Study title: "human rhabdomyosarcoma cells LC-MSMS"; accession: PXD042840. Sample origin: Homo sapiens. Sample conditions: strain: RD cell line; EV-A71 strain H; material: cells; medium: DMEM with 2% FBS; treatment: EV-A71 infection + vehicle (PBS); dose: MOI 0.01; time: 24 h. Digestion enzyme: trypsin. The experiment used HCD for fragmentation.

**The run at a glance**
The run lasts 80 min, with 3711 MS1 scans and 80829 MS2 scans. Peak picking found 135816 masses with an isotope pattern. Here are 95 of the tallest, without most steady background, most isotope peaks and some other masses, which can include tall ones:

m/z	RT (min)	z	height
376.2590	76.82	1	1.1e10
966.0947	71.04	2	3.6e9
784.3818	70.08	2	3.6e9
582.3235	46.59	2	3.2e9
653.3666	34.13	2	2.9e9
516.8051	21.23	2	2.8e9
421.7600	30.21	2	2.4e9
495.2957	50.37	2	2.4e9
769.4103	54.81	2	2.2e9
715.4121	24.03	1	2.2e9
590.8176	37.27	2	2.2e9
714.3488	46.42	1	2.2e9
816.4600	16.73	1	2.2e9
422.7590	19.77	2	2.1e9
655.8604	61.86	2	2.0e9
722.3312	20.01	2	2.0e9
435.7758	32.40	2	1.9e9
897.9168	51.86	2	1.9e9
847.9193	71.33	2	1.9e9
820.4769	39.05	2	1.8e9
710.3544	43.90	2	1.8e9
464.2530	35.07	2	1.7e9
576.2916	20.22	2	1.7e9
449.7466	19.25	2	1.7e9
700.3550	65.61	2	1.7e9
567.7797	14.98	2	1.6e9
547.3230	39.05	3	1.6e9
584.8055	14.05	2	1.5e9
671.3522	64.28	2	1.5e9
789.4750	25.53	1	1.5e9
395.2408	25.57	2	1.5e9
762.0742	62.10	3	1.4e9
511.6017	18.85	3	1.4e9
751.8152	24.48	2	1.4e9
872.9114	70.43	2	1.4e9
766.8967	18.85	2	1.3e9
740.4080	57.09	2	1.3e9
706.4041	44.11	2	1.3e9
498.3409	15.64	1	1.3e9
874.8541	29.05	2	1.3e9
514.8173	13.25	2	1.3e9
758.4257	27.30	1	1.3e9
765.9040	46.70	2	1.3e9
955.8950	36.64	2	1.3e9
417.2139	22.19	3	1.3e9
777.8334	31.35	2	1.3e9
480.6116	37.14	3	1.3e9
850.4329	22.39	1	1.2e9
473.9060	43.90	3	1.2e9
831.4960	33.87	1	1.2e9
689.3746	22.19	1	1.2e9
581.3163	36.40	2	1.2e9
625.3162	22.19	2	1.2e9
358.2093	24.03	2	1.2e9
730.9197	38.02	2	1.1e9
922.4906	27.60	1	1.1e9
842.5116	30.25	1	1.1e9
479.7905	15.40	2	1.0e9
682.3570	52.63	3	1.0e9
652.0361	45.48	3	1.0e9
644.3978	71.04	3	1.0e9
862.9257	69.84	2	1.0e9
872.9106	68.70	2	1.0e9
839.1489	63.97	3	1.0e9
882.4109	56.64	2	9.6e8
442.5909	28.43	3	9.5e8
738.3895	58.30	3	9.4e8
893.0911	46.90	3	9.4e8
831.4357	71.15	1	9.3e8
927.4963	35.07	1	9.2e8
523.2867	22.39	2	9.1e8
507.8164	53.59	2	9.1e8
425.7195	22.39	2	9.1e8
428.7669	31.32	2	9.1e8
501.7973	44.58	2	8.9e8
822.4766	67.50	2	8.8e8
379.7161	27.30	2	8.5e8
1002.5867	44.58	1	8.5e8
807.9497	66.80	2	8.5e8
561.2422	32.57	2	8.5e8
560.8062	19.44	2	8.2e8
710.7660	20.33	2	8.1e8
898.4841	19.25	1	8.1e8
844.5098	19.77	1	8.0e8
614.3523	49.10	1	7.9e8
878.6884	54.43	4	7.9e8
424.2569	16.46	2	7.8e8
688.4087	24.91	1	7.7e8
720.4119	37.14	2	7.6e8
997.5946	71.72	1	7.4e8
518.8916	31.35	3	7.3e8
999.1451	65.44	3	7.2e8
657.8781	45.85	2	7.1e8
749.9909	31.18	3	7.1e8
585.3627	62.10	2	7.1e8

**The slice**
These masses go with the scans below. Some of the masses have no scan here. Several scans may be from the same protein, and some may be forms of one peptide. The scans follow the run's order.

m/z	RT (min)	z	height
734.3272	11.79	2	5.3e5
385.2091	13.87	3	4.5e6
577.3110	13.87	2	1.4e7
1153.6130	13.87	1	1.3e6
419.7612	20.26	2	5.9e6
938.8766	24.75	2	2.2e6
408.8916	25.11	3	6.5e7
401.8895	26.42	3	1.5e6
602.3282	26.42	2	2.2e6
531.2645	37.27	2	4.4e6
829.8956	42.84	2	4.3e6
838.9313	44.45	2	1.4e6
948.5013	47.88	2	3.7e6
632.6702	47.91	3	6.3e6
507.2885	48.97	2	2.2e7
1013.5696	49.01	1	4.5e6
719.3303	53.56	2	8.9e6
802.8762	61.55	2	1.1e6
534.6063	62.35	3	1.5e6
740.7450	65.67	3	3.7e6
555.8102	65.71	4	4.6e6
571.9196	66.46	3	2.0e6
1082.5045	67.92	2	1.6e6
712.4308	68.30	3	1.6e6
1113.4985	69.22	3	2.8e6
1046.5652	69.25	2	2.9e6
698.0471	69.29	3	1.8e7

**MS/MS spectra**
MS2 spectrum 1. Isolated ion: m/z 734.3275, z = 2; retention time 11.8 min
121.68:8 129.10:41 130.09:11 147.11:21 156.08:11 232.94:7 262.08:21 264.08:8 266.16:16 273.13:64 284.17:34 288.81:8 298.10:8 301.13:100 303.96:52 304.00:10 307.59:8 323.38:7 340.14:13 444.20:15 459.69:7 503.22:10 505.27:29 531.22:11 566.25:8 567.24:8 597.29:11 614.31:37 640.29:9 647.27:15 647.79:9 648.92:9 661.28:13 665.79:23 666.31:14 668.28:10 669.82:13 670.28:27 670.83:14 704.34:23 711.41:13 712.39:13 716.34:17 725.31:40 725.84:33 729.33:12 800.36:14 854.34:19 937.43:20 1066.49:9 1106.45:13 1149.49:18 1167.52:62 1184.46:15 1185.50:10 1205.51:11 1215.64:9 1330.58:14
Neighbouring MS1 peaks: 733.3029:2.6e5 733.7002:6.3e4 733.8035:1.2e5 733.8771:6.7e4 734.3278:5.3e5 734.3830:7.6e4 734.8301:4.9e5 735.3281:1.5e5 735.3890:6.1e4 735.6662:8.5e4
Marked peaks: 147.11 [y1 +K], 284.17 [y2 +H], 444.20 [y3 +C(+57.02)], 614.31 [y5 +GL], 729.33 [y6 +D], 800.36 [y7 +A], 937.43 [y8 +H], 1167.52 [y10 +TE], 1330.58 [y11 +Y], 665.79 [y11 2+], 301.13 [b2 +HY], 531.22 [b4 +TE], 668.28 [b5 +H], 854.34 [b7 +AD], 1184.46 [b10 +GLC(+57.02)], 661.28 [b11 2+ +H], 129.10 [y1-H2O], 130.09 [y1-NH3], 266.16 [y2-H2O], 597.29 [y5-NH3], 1149.49 [y10-H2O], 273.13 [a2], 503.22 [a4], 725.31 [p-H2O 2+], 298.10 [C(+57.02)H internal]
What it could be:
- HYTEHADGLC(+57.02)HK, 0.99

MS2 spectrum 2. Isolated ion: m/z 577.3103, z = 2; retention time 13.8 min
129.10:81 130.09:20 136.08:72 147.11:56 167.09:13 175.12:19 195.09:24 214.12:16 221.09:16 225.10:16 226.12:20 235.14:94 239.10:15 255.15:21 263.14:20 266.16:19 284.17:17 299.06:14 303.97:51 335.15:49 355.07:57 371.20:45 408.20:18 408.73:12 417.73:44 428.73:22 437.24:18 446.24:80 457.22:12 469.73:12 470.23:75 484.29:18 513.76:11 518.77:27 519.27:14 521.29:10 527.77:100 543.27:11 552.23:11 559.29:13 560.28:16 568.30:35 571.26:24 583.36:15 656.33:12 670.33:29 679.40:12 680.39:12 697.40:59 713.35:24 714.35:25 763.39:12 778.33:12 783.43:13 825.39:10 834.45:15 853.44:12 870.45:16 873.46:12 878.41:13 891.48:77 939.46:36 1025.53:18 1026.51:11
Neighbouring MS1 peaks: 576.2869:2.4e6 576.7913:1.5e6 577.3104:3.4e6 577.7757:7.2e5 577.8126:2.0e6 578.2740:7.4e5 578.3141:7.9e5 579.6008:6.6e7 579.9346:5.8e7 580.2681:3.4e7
Marked peaks: 147.11 [y1 +K], 284.17 [y2 +H], 371.20 [y3 +S], 484.29 [y4 +I], 583.36 [y5 +V], 697.40 [y6 +N], 834.45 [y7 +H], 417.73 [y7 2+], 891.48 [y8 +G], 446.24 [y8 2+], 527.77 [y9 2+ +Y], 263.14 [b2 +VY], 457.22 [b4 +GH], 571.26 [b5 +N], 670.33 [b6 +V], 783.43 [b7 +I], 870.45 [b8 +S], 129.10 [y1-H2O], 130.09 [y1-NH3], 266.16 [y2-H2O], 679.40 [y6-H2O], 408.73 [y7-H2O 2+], 873.46 [y8-H2O], 437.24 [y8-H2O 2+], 518.77 [y9-H2O 2+], 519.27 [y9-NH3 2+], 235.14 [a2], 543.27 [a5], 568.30 [p-H2O 2+], 167.09 [GH-CO internal], 195.09 [GH internal], 214.12 [NV internal], 225.10 [SH internal], 408.20 [GHNV internal], 136.08 [immonium Y]
What it could be:
- VYGHNVISHK, 0.99

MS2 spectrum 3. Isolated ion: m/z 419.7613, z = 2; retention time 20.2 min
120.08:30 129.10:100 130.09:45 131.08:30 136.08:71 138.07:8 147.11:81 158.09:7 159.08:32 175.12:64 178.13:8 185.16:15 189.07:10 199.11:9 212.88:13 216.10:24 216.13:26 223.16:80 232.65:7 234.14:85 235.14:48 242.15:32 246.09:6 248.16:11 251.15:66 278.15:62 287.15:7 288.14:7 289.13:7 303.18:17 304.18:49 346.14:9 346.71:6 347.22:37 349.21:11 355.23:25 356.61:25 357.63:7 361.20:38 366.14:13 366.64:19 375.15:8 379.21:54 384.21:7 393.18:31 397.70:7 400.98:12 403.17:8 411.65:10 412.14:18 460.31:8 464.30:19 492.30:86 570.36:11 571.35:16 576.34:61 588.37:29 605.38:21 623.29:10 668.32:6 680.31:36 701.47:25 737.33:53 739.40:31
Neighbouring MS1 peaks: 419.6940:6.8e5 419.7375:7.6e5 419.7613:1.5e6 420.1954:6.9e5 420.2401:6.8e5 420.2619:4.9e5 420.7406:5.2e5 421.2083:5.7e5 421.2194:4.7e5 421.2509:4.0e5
Marked peaks: 147.11 [y1 +K], 347.22 [y3 +SL], 460.31 [y4 +L], 588.37 [y5 +Q], 251.15 [b2 +LH], 379.21 [b3 +Q], 346.71 [b6 2+ +LSL], 129.10 [y1-H2O], 130.09 [y1-NH3], 570.36 [y5-H2O], 571.35 [y5-NH3], 361.20 [b3-H2O], 223.16 [a2]
What it could be:
- LHQLSLK, 0.40
- HLQILSK, 0.20

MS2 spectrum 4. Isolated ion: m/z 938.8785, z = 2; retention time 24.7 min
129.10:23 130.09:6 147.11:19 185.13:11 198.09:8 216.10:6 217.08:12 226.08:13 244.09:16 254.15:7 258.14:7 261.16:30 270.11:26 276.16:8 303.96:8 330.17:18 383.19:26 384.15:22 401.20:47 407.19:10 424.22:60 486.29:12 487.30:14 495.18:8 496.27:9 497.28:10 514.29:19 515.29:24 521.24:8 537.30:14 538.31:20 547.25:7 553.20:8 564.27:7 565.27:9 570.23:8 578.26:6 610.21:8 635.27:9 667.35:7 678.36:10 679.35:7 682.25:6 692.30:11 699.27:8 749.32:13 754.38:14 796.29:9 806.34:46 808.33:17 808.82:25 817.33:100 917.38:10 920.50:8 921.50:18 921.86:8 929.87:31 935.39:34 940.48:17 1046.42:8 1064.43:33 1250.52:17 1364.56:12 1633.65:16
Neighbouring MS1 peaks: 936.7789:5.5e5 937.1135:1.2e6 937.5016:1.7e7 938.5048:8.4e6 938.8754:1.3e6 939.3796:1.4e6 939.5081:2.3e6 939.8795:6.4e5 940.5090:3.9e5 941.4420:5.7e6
Marked peaks: 147.11 [y1 +K], 276.16 [y2 +E], 407.19 [y3 +M], 521.24 [y5 +GG], 578.26 [y6 +G], 635.27 [y7 +G], 692.30 [y8 +G], 749.32 [y9 +G], 806.34 [y10 +G], 935.39 [y11 +E], 1064.43 [y12 +E], 1250.52 [y13 +W], 1364.56 [y14 +N], 1633.65 [y17 +PGD], 817.33 [y17 2+], 244.09 [b2 +QD], 129.10 [y1-H2O], 130.09 [y1-NH3], 258.14 [y2-H2O], 917.38 [y11-H2O], 1046.42 [y12-H2O], 808.33 [y17-H2O 2+], 808.82 [y17-NH3 2+], 226.08 [b2-H2O], 495.18 [b5-H2O], 610.21 [b6-NH3], 796.29 [b7-NH3], 216.10 [a2], 929.87 [p-H2O 2+], 270.11 [DPG internal], 384.15 [PGDN internal], 570.23 [PGDNW internal], 699.27 [PGDNWE internal]
What it could be:
- QDPGDNWEEGGGGGGGMEK, 0.99

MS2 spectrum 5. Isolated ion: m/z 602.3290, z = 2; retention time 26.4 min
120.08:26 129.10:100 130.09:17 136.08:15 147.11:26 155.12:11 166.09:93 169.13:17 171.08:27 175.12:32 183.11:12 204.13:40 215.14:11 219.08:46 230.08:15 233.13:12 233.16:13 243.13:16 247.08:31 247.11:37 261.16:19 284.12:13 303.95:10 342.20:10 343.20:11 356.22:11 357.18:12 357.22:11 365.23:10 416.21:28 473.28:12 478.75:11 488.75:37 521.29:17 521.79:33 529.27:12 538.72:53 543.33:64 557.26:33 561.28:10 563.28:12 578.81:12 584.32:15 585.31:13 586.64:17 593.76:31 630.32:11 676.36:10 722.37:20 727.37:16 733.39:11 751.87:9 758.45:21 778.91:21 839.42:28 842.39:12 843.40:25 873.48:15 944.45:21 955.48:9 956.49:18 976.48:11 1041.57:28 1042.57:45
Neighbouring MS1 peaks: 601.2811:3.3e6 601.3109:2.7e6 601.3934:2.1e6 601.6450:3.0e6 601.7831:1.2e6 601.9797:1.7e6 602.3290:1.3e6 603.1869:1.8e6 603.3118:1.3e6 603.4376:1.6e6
Marked peaks: 147.11 [y1 +K], 204.13 [y2 +G], 416.21 [y4 +PD], 563.28 [y5 +F], 676.36 [y6 +L], 839.42 [y7 +Y], 976.48 [y8 +H], 488.75 [y8 2+], 365.23 [b3 +KVH], 529.27 [b9 2+], 129.10 [y1-H2O], 130.09 [y1-NH3], 120.08 [immonium F], 136.08 [immonium Y]
What it could be:
- KVHYLFPDGK, 0.99

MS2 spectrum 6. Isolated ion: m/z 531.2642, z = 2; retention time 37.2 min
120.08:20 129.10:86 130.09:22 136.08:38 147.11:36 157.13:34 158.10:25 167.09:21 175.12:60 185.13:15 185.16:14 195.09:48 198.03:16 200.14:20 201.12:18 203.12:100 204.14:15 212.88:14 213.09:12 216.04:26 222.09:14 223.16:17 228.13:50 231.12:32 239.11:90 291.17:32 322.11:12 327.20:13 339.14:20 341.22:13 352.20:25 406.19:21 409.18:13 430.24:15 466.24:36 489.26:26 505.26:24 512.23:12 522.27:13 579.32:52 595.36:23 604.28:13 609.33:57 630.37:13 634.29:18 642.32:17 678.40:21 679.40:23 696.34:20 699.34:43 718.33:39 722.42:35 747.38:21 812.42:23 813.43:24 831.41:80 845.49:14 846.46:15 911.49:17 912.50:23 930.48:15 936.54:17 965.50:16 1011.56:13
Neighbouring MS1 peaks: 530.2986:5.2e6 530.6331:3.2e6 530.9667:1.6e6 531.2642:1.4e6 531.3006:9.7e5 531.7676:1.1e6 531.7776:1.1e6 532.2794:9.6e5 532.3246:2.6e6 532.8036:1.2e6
Marked peaks: 175.12 [y1 +R], 489.26 [y3 +WQ], 604.28 [y4 +D], 718.33 [y5 +N], 831.41 [y6 +L], 930.48 [y7 +V], 231.12 [b2 +MV], 203.12 [a2], 327.20 [VLN internal]
What it could be:
- MVLNDWQR, 0.99

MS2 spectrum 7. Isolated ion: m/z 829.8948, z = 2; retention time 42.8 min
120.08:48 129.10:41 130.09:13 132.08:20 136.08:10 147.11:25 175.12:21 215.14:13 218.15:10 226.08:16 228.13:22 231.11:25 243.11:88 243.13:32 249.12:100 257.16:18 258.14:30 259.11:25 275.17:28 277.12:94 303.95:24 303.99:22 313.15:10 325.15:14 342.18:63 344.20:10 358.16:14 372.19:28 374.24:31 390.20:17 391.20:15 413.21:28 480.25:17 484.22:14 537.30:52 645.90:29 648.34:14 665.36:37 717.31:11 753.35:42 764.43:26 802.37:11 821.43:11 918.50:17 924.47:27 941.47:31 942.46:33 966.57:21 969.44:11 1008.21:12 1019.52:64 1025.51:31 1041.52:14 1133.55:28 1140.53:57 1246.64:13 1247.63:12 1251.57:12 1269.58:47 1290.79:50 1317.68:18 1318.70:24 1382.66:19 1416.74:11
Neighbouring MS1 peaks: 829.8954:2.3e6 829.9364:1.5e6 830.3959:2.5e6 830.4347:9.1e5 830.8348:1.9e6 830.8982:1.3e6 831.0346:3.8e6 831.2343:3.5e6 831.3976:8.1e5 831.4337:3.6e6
Marked peaks: 147.11 [y1 +K], 275.17 [y2 +Q], 374.24 [y3 +V], 537.30 [y4 +Y], 665.36 [y5 +Q], 764.43 [y6 +V], 924.47 [y7 +C(+57.02)], 1025.51 [y8 +T], 1140.53 [y9 +D], 1269.58 [y10 +E], 1382.66 [y11 +L], 277.12 [b2 +EF], 390.20 [b3 +L], 129.10 [y1-H2O], 130.09 [y1-NH3], 257.16 [y2-H2O], 258.14 [y2-NH3], 648.34 [y5-NH3], 1251.57 [y10-H2O], 259.11 [b2-H2O], 372.19 [b3-H2O], 717.31 [b6-H2O], 249.12 [a2], 215.14 [LE-CO internal], 228.13 [VQ internal], 243.13 [LE internal], 358.16 [LED internal], 391.20 [VQY internal], 120.08 [immonium F], 136.08 [immonium Y]
What it could be:
- EFLEDTC(+57.02)VQYVQK, 0.99
Another precursor seems to contribute: NQVALNPQNTVFDAK/2 at m/z 829.93, with 218.15 [y2], 243.11 [b2], 342.18 [b3], 413.21 [b4], 480.25 [y4], 1019.52 [y9], 1246.64 [y11], 1317.68 [y12], 1416.74 [y13]

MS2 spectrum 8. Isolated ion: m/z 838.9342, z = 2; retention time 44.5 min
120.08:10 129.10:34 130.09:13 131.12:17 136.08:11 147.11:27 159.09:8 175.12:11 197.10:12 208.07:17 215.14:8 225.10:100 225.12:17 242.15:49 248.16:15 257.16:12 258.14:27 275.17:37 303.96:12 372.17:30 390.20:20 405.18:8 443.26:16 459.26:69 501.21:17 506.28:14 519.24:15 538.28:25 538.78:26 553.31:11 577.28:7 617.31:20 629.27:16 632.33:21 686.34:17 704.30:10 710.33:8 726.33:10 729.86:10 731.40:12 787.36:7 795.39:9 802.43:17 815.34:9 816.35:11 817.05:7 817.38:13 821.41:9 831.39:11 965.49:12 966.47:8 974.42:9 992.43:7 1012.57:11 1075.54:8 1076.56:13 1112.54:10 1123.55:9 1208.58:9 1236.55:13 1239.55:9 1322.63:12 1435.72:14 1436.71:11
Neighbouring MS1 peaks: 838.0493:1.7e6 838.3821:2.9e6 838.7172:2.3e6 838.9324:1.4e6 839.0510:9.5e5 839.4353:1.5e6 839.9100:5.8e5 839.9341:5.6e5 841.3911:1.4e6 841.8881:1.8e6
Marked peaks: 147.11 [y1 +K], 275.17 [y2 +Q], 390.20 [y3 +N(+0.98)], 519.24 [y4 +E], 632.33 [y5 +L], 731.40 [y6 +V], 802.43 [y7 +A], 965.49 [y8 +Y], 1322.63 [y11 +DNQ], 242.15 [b2 +LQ], 129.10 [y1-H2O], 130.09 [y1-NH3], 257.16 [y2-H2O], 258.14 [y2-NH3], 1075.54 [y9-H2O], 225.12 [b2-NH3], 136.08 [immonium Y]
What it could be:
- LQLDNQYAVLEN(+0.98)QK, 0.99

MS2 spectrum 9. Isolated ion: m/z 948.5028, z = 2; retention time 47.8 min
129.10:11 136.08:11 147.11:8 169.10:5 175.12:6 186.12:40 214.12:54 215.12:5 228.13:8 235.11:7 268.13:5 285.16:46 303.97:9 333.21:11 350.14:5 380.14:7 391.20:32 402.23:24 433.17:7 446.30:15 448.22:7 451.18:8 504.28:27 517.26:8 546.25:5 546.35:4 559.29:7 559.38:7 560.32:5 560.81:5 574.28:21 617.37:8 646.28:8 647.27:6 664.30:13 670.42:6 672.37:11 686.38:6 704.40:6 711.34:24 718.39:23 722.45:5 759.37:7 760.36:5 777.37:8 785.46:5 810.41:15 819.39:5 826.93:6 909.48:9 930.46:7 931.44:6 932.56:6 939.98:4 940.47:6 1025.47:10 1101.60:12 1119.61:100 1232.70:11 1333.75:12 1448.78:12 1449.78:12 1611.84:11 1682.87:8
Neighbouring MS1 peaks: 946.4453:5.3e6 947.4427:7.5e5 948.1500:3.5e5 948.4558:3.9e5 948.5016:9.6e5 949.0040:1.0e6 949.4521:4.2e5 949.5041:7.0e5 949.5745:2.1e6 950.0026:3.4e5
Marked peaks: 147.11 [y1 +K], 402.23 [y4 +GPT], 517.26 [y5 +N(+0.98)], 574.28 [y6 +G], 711.34 [y7 +H], 810.41 [y8 +V], 909.48 [y9 +V], 1119.61 [y11 +PI], 560.32 [y11 2+], 1232.70 [y12 +L], 1333.75 [y13 +T], 1448.78 [y14 +D], 1611.84 [y15 +Y], 1682.87 [y16 +A], 214.12 [b2 +NV], 285.16 [b3 +A], 448.22 [b4 +Y], 664.30 [b6 +DT], 777.37 [b7 +L], 129.10 [y1-H2O], 1101.60 [y11-H2O], 268.13 [b3-NH3], 646.28 [b6-H2O], 647.27 [b6-NH3], 759.37 [b7-H2O], 186.12 [a2], 939.98 [p-NH3 2+], 235.11 [AY internal], 350.14 [AYD internal], 380.14 [YDT internal], 451.18 [AYDT internal], 136.08 [immonium Y], 1449.78 [y14 isotope]
What it could be:
- NVAYDTLPIVVHGN(+0.98)GPTK, 0.99

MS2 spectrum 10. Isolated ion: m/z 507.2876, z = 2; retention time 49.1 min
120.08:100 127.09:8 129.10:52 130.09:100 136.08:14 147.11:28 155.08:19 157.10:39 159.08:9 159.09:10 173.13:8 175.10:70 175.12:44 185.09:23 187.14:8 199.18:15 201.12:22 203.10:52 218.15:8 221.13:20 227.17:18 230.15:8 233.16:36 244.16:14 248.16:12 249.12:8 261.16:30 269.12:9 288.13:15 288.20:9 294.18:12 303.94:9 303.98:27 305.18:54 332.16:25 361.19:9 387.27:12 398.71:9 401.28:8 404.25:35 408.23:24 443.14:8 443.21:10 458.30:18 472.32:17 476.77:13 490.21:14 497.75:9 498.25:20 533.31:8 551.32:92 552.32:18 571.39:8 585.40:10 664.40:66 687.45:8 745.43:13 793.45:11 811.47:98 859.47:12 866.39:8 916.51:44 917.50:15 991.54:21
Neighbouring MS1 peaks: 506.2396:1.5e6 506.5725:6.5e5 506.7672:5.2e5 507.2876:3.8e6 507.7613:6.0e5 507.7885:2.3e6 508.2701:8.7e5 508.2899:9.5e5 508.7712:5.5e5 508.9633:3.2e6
Marked peaks: 175.12 [y1 +R], 288.20 [y2 +L], 401.28 [y3 +I], 472.32 [y4 +A], 585.40 [y5 +L], 745.43 [y6 +C(+57.02)], 859.47 [y7 +N], 916.51 [y8 +G], 155.08 [b2 +PG], 269.12 [b3 +N], 127.09 [a2]
What it could be:
- PGNC(+57.02)LAILR, 0.90

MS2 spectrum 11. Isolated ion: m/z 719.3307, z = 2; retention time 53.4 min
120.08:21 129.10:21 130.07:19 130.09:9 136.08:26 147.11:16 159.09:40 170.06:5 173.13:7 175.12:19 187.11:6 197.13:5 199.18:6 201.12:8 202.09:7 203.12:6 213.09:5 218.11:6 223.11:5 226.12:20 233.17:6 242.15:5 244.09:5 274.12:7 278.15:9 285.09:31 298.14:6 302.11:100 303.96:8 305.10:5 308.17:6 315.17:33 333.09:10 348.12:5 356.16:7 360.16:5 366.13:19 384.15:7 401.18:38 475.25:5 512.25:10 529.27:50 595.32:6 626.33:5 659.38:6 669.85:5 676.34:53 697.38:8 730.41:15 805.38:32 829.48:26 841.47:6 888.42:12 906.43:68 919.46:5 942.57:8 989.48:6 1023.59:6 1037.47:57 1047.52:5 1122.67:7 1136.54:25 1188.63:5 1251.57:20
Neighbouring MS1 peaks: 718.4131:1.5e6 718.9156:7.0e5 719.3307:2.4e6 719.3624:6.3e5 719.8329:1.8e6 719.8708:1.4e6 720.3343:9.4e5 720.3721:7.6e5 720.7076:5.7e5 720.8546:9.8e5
Marked peaks: 175.12 [y1 +R], 529.27 [y4 +PQE], 676.34 [y5 +F], 805.38 [y6 +E], 906.43 [y7 +T], 1037.47 [y8 +M], 1136.54 [y9 +V], 1251.57 [y10 +D], 302.11 [b2 +WD], 401.18 [b3 +V], 512.25 [y4-NH3], 888.42 [y7-H2O], 274.12 [a2], 226.12 [PQ internal], 120.08 [immonium F], 159.09 [immonium W]
What it could be:
- WDVMTEFPQER, 0.99
Another precursor seems to contribute: YSDMIVAAIQAEK/2 at m/z 719.87, with 147.11 [y1], 366.13 [b3], 475.25 [y4], 730.41 [y7], 829.48 [y8], 1188.63 [y11]

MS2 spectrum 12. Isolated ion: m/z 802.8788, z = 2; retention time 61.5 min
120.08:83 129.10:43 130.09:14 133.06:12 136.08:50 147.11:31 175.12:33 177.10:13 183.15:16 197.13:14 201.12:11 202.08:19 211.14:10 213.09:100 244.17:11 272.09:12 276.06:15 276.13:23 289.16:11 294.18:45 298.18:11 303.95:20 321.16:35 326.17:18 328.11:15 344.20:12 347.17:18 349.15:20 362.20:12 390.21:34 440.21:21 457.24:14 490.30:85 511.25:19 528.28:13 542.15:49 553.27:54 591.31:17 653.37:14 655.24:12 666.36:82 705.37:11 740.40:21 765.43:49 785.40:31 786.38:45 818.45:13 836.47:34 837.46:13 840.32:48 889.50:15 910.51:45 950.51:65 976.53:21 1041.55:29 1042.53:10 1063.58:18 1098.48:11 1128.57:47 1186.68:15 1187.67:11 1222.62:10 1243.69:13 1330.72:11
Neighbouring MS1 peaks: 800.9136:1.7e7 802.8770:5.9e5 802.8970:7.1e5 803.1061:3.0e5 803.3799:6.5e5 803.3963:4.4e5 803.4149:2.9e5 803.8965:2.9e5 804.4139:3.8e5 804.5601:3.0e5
Marked peaks: 175.12 [y1 +R], 289.16 [y2 +N], 390.21 [y3 +T], 553.27 [y4 +Y], 666.36 [y5 +L], 765.43 [y6 +V], 836.47 [y7 +A], 950.51 [y8 +N], 1063.58 [y9 +L], 542.15 [b5], 655.24 [b6 +L], 840.32 [b8 +NA], 818.45 [y7-H2O], 326.17 [PDL internal], 328.11 [DPD internal], 440.21 [PDLN internal], 511.25 [PDLNA internal], 136.08 [immonium Y]
What it could be:
- C(+39.99)ADPDLNAVLYTNR, 0.65

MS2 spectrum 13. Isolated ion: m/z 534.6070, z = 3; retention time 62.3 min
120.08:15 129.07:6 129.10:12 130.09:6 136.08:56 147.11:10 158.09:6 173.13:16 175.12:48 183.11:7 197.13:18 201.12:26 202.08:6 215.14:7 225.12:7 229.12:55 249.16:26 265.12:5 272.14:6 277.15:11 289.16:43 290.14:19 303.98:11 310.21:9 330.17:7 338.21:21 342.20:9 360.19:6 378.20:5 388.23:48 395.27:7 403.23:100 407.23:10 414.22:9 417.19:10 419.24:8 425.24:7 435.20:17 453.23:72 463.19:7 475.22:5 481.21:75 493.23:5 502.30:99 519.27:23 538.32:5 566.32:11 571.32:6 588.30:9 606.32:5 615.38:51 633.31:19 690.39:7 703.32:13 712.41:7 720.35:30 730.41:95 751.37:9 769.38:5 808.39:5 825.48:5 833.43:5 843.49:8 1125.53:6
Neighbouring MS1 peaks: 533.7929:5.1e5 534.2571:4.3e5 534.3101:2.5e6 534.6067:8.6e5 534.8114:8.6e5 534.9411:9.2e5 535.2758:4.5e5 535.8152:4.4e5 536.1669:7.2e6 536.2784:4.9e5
Marked peaks: 175.12 [y1 +R], 289.16 [y3 +GG], 388.23 [y4 +V], 519.27 [y5 +M], 633.31 [y6 +N], 720.35 [y7 +S], 833.43 [y8 +L], 1125.53 [y10 +EY], 277.15 [b2 +LY], 378.20 [b3 +T], 606.32 [b5 +VE], 769.38 [b6 +Y], 158.09 [y1-NH3], 272.14 [y3-NH3], 703.32 [y7-NH3], 360.19 [b3-H2O], 588.30 [b5-H2O], 751.37 [b6-H2O], 249.16 [a2], 330.17 [TVE internal], 493.23 [YTVE internal], 136.08 [immonium Y]
What it could be:
- LYTVEYLSNMVGGR, 0.99

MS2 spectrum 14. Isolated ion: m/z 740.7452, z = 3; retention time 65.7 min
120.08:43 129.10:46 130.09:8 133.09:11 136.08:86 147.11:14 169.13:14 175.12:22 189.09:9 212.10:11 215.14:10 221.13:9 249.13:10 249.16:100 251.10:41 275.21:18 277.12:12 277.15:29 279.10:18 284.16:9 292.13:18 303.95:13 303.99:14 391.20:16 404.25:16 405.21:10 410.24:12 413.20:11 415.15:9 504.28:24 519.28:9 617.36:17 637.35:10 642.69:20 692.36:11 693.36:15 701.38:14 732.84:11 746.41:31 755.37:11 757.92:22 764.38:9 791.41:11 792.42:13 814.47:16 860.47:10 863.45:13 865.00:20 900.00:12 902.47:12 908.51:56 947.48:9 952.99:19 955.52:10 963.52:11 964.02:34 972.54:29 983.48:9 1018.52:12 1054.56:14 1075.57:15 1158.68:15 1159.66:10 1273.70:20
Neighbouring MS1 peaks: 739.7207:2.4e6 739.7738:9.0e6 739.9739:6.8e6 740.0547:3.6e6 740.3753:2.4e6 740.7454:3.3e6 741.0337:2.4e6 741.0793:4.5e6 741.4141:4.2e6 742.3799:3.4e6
Marked peaks: 147.11 [y1 +K], 275.21 [y2 +K], 404.25 [y3 +E], 519.28 [y4 +D], 860.47 [y7 +DLL], 1158.68 [y10 +GLK], 1273.70 [y11 +D], 637.35 [y11 2+], 701.38 [y12 2+ +Q], 757.92 [y13 2+ +L], 814.47 [y14 2+ +L], 865.00 [y15 2+ +T], 908.51 [y16 2+ +S], 972.54 [y17 2+ +Q], 277.15 [b2 +LY], 405.21 [b3 +Q], 129.10 [y1-H2O], 130.09 [y1-NH3], 963.52 [y17-H2O 2+], 964.02 [y17-NH3 2+], 900.00 [b16-H2O 2+], 249.16 [a2], 189.09 [ST internal], 215.14 [TL internal], 292.13 [YQ internal], 136.08 [immonium Y]
What it could be:
- LYQSTLLQDGLKDLLDEKK, 0.99
Another precursor seems to contribute: DYFEEYGKIDTIEIITDR/3 at m/z 740.70, with 175.12 [y1], 279.10 [b2], 391.20 [y3], 504.28 [y4], 617.36 [y5], 746.41 [y6], 1075.57 [y9]

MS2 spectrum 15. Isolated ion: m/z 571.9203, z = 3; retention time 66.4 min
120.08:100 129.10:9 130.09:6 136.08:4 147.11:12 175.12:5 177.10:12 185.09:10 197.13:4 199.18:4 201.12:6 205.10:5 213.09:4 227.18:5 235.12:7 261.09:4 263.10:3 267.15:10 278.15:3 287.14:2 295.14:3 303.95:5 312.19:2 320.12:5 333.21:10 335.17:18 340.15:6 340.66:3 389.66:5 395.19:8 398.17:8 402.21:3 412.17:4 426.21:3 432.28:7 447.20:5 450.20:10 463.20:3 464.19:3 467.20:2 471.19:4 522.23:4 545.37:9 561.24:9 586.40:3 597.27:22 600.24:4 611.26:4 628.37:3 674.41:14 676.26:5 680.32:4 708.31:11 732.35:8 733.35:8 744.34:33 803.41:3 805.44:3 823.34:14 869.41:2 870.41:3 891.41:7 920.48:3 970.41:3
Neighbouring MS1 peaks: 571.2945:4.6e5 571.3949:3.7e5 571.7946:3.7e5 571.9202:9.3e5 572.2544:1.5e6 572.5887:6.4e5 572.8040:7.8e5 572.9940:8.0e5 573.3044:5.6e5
Marked peaks: 147.11 [y1 +K], 278.15 [y2 +M], 335.17 [y3 +G], 450.20 [y4 +D], 597.27 [y5 +F], 744.34 [y6 +F], 891.41 [y7 +F], 213.09 [b2 +DP], 447.20 [b4 +PH], 561.24 [b5 +N], 676.26 [b6 +N(+0.98)], 823.34 [b7 +F], 412.17 [b7 2+], 970.41 [b8 +F], 129.10 [y1-H2O], 130.09 [y1-NH3], 185.09 [a2], 235.12 [PH internal], 263.10 [N(+0.98)F internal], 267.15 [FF-CO internal], 295.14 [FF internal], 320.12 [FDG internal], 464.19 [PHNN(+0.98) internal], 611.26 [PHNN(+0.98)F internal], 708.31 [PPHNN(+0.98)F internal], 120.08 [immonium F]
What it could be:
- DPPHNN(+0.98)FFFFDGMK, 0.90
- DPPHN(+0.98)NFFFFDGMK, 0.10

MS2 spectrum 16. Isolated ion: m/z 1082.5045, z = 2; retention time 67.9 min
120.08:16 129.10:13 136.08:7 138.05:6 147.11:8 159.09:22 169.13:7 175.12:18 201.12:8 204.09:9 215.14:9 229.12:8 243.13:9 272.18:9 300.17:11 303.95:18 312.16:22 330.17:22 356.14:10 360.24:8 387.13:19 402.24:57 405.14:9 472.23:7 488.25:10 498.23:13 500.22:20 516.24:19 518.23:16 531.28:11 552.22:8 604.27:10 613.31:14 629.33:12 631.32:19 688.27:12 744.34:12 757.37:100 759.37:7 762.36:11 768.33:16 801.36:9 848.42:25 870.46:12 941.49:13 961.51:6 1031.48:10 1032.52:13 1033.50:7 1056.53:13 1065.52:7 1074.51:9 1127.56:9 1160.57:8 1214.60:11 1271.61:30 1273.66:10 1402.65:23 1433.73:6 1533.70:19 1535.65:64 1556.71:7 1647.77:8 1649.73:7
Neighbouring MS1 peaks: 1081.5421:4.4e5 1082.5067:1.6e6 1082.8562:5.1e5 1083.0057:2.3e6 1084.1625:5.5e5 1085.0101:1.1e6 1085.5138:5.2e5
Marked peaks: 147.11 [y1 +K], 402.24 [y4 +PSA], 531.28 [y5 +E], 757.37 [y7 +PE], 870.46 [y8 +L], 941.49 [y9 +A], 1056.53 [y10 +D], 1127.56 [y11 +A], 1214.60 [y12 +S], 1271.61 [y13 +G], 1402.65 [y14 +M], 1533.70 [y15 +M], 405.14 [b4], 518.23 [b5 +L], 631.32 [b6 +L], 762.36 [b7 +M], 129.10 [y1-H2O], 201.12 [y2-NH3], 387.13 [b4-H2O], 500.22 [b5-H2O], 613.31 [b6-H2O], 744.34 [b7-H2O], 215.14 [TL internal], 356.14 [PEE internal]
What it could be:
- N(+0.98)GMTLLMMGSADALPEEPSAK, 0.99

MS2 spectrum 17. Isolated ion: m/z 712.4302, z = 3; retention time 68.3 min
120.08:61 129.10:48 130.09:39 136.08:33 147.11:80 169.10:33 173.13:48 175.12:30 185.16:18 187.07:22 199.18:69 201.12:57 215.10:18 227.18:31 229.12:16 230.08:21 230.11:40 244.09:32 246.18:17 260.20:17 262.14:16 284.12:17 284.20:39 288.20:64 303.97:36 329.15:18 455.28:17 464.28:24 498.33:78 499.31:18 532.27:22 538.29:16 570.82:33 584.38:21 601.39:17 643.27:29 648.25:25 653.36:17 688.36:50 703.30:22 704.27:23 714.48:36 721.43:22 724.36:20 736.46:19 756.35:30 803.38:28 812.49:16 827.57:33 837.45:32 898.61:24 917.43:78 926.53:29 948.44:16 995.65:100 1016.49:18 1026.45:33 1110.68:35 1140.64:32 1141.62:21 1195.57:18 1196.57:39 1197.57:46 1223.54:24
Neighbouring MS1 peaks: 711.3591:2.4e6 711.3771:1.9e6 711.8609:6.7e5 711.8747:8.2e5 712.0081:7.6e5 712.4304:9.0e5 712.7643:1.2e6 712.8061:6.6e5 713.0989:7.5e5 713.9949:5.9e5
Marked peaks: 147.11 [y1 +K], 260.20 [y2 +I], 601.39 [y5 +DLI], 714.48 [y6 +L], 827.57 [y7 +I], 898.61 [y8 +A], 995.65 [y9 +P], 498.33 [y9 2+], 1110.68 [y10 +D], 129.10 [b2 2+ +KK], 584.38 [b5 +EVV], 812.49 [b7 +LD], 926.53 [b8 +N], 1140.64 [b10 +VD], 570.82 [b10 2+], 130.09 [y1-NH3], 284.12 [DPA internal], 329.15 [DNV internal]
What it could be:
- KKEVVLDNVDPAILDLIIK, 0.99

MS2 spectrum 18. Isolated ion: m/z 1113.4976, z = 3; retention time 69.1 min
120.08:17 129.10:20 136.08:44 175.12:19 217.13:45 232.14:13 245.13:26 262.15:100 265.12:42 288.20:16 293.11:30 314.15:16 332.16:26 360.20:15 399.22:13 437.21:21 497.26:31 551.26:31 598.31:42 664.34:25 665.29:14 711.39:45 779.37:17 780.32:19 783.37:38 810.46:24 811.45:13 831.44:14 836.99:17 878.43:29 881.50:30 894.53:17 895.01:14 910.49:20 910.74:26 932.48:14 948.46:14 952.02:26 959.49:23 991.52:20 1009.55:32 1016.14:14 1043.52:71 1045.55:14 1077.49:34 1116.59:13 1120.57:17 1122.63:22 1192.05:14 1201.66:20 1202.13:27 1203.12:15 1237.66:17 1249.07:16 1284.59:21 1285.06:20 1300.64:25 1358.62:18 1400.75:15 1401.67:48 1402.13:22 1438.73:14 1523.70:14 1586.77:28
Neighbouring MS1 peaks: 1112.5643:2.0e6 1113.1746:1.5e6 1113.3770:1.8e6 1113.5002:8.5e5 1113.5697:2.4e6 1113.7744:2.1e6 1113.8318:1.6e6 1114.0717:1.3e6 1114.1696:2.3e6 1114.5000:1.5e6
Marked peaks: 175.12 [y1 +R], 232.14 [y2 +G], 360.20 [y3 +Q], 497.26 [y4 +H], 598.31 [y5 +T], 711.39 [y6 +L], 810.46 [y7 +V], 881.50 [y8 +A], 1009.55 [y9 +Q], 1122.63 [y10 +L], 1237.66 [y11 +D], 1400.75 [y12 +Y], 948.46 [y16 2+], 1077.49 [y19 2+ +GSN], 1249.07 [y22 2+ +DDI], 1284.59 [y23 2+ +A], 1523.70 [y27 2+], 293.11 [b2 +YE], 991.52 [y9-H2O], 265.12 [a2], 314.15 [PFS-H2O internal], 332.16 [PFS internal], 665.29 [PFSFAD internal], 120.08 [immonium F], 136.08 [immonium Y]
What it could be:
- YEPFSFADDIGSNN(+0.98)C(+57.02)GYYDLQAVLTHQGR, 0.65
- YEPFSFADDIGSN(+0.98)NC(+57.02)GYYDLQAVLTHQGR, 0.30

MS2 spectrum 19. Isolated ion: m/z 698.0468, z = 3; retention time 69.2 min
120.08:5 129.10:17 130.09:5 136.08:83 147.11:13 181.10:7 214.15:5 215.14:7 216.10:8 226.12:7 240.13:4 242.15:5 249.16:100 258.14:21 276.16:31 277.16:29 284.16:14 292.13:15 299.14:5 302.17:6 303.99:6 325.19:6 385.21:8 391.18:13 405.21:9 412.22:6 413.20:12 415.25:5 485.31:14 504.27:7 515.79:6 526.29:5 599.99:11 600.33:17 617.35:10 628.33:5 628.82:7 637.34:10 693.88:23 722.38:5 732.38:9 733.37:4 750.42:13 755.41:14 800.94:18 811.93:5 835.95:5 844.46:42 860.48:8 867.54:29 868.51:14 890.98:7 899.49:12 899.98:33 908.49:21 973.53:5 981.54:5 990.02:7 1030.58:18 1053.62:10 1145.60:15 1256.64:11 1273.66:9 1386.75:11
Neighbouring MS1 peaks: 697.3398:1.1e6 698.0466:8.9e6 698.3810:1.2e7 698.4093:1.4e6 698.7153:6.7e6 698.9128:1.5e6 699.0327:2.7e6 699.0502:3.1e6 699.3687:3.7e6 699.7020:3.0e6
Relative to scan 14, the neutral mass is about 128.10 Da lighter. The peaks in common include that scan's b2, b3 and y1. Moved by the same mass: that scan's y3 to 276.16 (y2 here), y4 to 391.18 (y3 here), y7 to 732.38 (y6 here), y10 to 1030.58 (y9 here), y11 to 1145.60 (y10 here).
Marked peaks: 147.11 [y1 +K], 276.16 [y2 +E], 391.18 [y3 +D], 504.27 [y4 +L], 617.35 [y5 +L], 732.38 [y6 +D], 860.48 [y7 +K], 1030.58 [y9 +GL], 515.79 [y9 2+], 1145.60 [y10 +D], 1273.66 [y11 +Q], 637.34 [y11 2+], 1386.75 [y12 +L], 693.88 [y12 2+], 750.42 [y13 2+ +L], 800.94 [y14 2+ +T], 844.46 [y15 2+ +S], 908.49 [y16 2+ +Q], 990.02 [y17 2+ +Y], 277.16 [b2 +LY], 405.21 [b3 +Q], 129.10 [y1-H2O], 130.09 [y1-NH3], 258.14 [y2-H2O], 600.33 [y5-NH3], 1256.64 [y11-NH3], 628.33 [y11-H2O 2+], 628.82 [y11-NH3 2+], 835.95 [y15-NH3 2+], 899.49 [y16-H2O 2+], 899.98 [b16-H2O 2+], 249.16 [a2], 214.15 [LQ-CO internal], 215.14 [TL internal], 216.10 [QS internal], 242.15 [LQ internal], 284.16 [STL-H2O internal], 292.13 [YQ internal], 302.17 [STL internal], 415.25 [STLL internal], 136.08 [immonium Y]
What it could be:
- LYQSTLLQDGLKDLLDEK, 0.99

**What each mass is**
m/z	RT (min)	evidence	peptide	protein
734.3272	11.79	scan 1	HYTEHADGLC(+57.02)HK	YES1
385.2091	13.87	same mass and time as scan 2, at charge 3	VYGHNVISHK	KLHL41
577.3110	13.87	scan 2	VYGHNVISHK	KLHL41
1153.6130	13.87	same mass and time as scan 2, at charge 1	VYGHNVISHK	KLHL41
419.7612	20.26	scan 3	LHQLSLK (only a guess)	-
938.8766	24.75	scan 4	QDPGDNWEEGGGGGGGMEK	CDV3
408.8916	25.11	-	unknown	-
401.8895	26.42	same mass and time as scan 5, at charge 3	KVHYLFPDGK	DPCD
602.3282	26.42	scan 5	KVHYLFPDGK	DPCD
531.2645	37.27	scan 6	MVLNDWQR	GNL2
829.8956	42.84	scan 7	EFLEDTC(+57.02)VQYVQK	PROCR
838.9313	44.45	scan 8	LQLDNQYAVLEN(+0.98)QK	CDV3
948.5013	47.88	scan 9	NVAYDTLPIVVHGN(+0.98)GPTK	PLOD3
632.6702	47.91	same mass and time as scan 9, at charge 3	NVAYDTLPIVVHGN(+0.98)GPTK	PLOD3
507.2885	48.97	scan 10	PGNC(+57.02)LAILR	KLHL41
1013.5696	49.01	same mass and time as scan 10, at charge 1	PGNC(+57.02)LAILR	KLHL41
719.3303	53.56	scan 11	WDVMTEFPQER	KLHL41
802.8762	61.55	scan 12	C(+39.99)ADPDLNAVLYTNR (uncertain)	TTC4, if the peptide is right
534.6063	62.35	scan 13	LYTVEYLSNMVGGR	BLMH
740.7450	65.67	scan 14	LYQSTLLQDGLKDLLDEKK	KLHL41
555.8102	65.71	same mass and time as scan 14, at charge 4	LYQSTLLQDGLKDLLDEKK	KLHL41
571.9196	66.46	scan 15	DPPHNN(+0.98)FFFFDGMK (site uncertain)	SAE1
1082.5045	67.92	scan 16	N(+0.98)GMTLLMMGSADALPEEPSAK	USP14
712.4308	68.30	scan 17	KKEVVLDNVDPAILDLIIK	KLHL41
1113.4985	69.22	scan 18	YEPFSFADDIGSNN(+0.98)C(+57.02)GYYDLQAVLTHQGR (site uncertain)	USP14
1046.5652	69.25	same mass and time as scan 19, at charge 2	LYQSTLLQDGLKDLLDEK	KLHL41
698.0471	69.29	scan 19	LYQSTLLQDGLKDLLDEK	KLHL41

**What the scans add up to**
- Scans 2, 10, 11, 14, 17 and 19: 6 peptides of Kelch-like protein 41 (KLHL41, O60662). These scans cover residues 13-31, 71-89, 132-140, 437-446 and 522-532 of its 606 residues.
- Scans 4 and 8: 2 peptides of Protein CDV3 homolog (CDV3, Q9UKY7). These scans cover residues 118-136 and 238-251 of its 258 residues.
- Scans 16 and 18: 2 peptides of Ubiquitin carboxyl-terminal hydrolase 14 (USP14, P54578). These scans cover residues 65-85 and 401-429 of its 494 residues.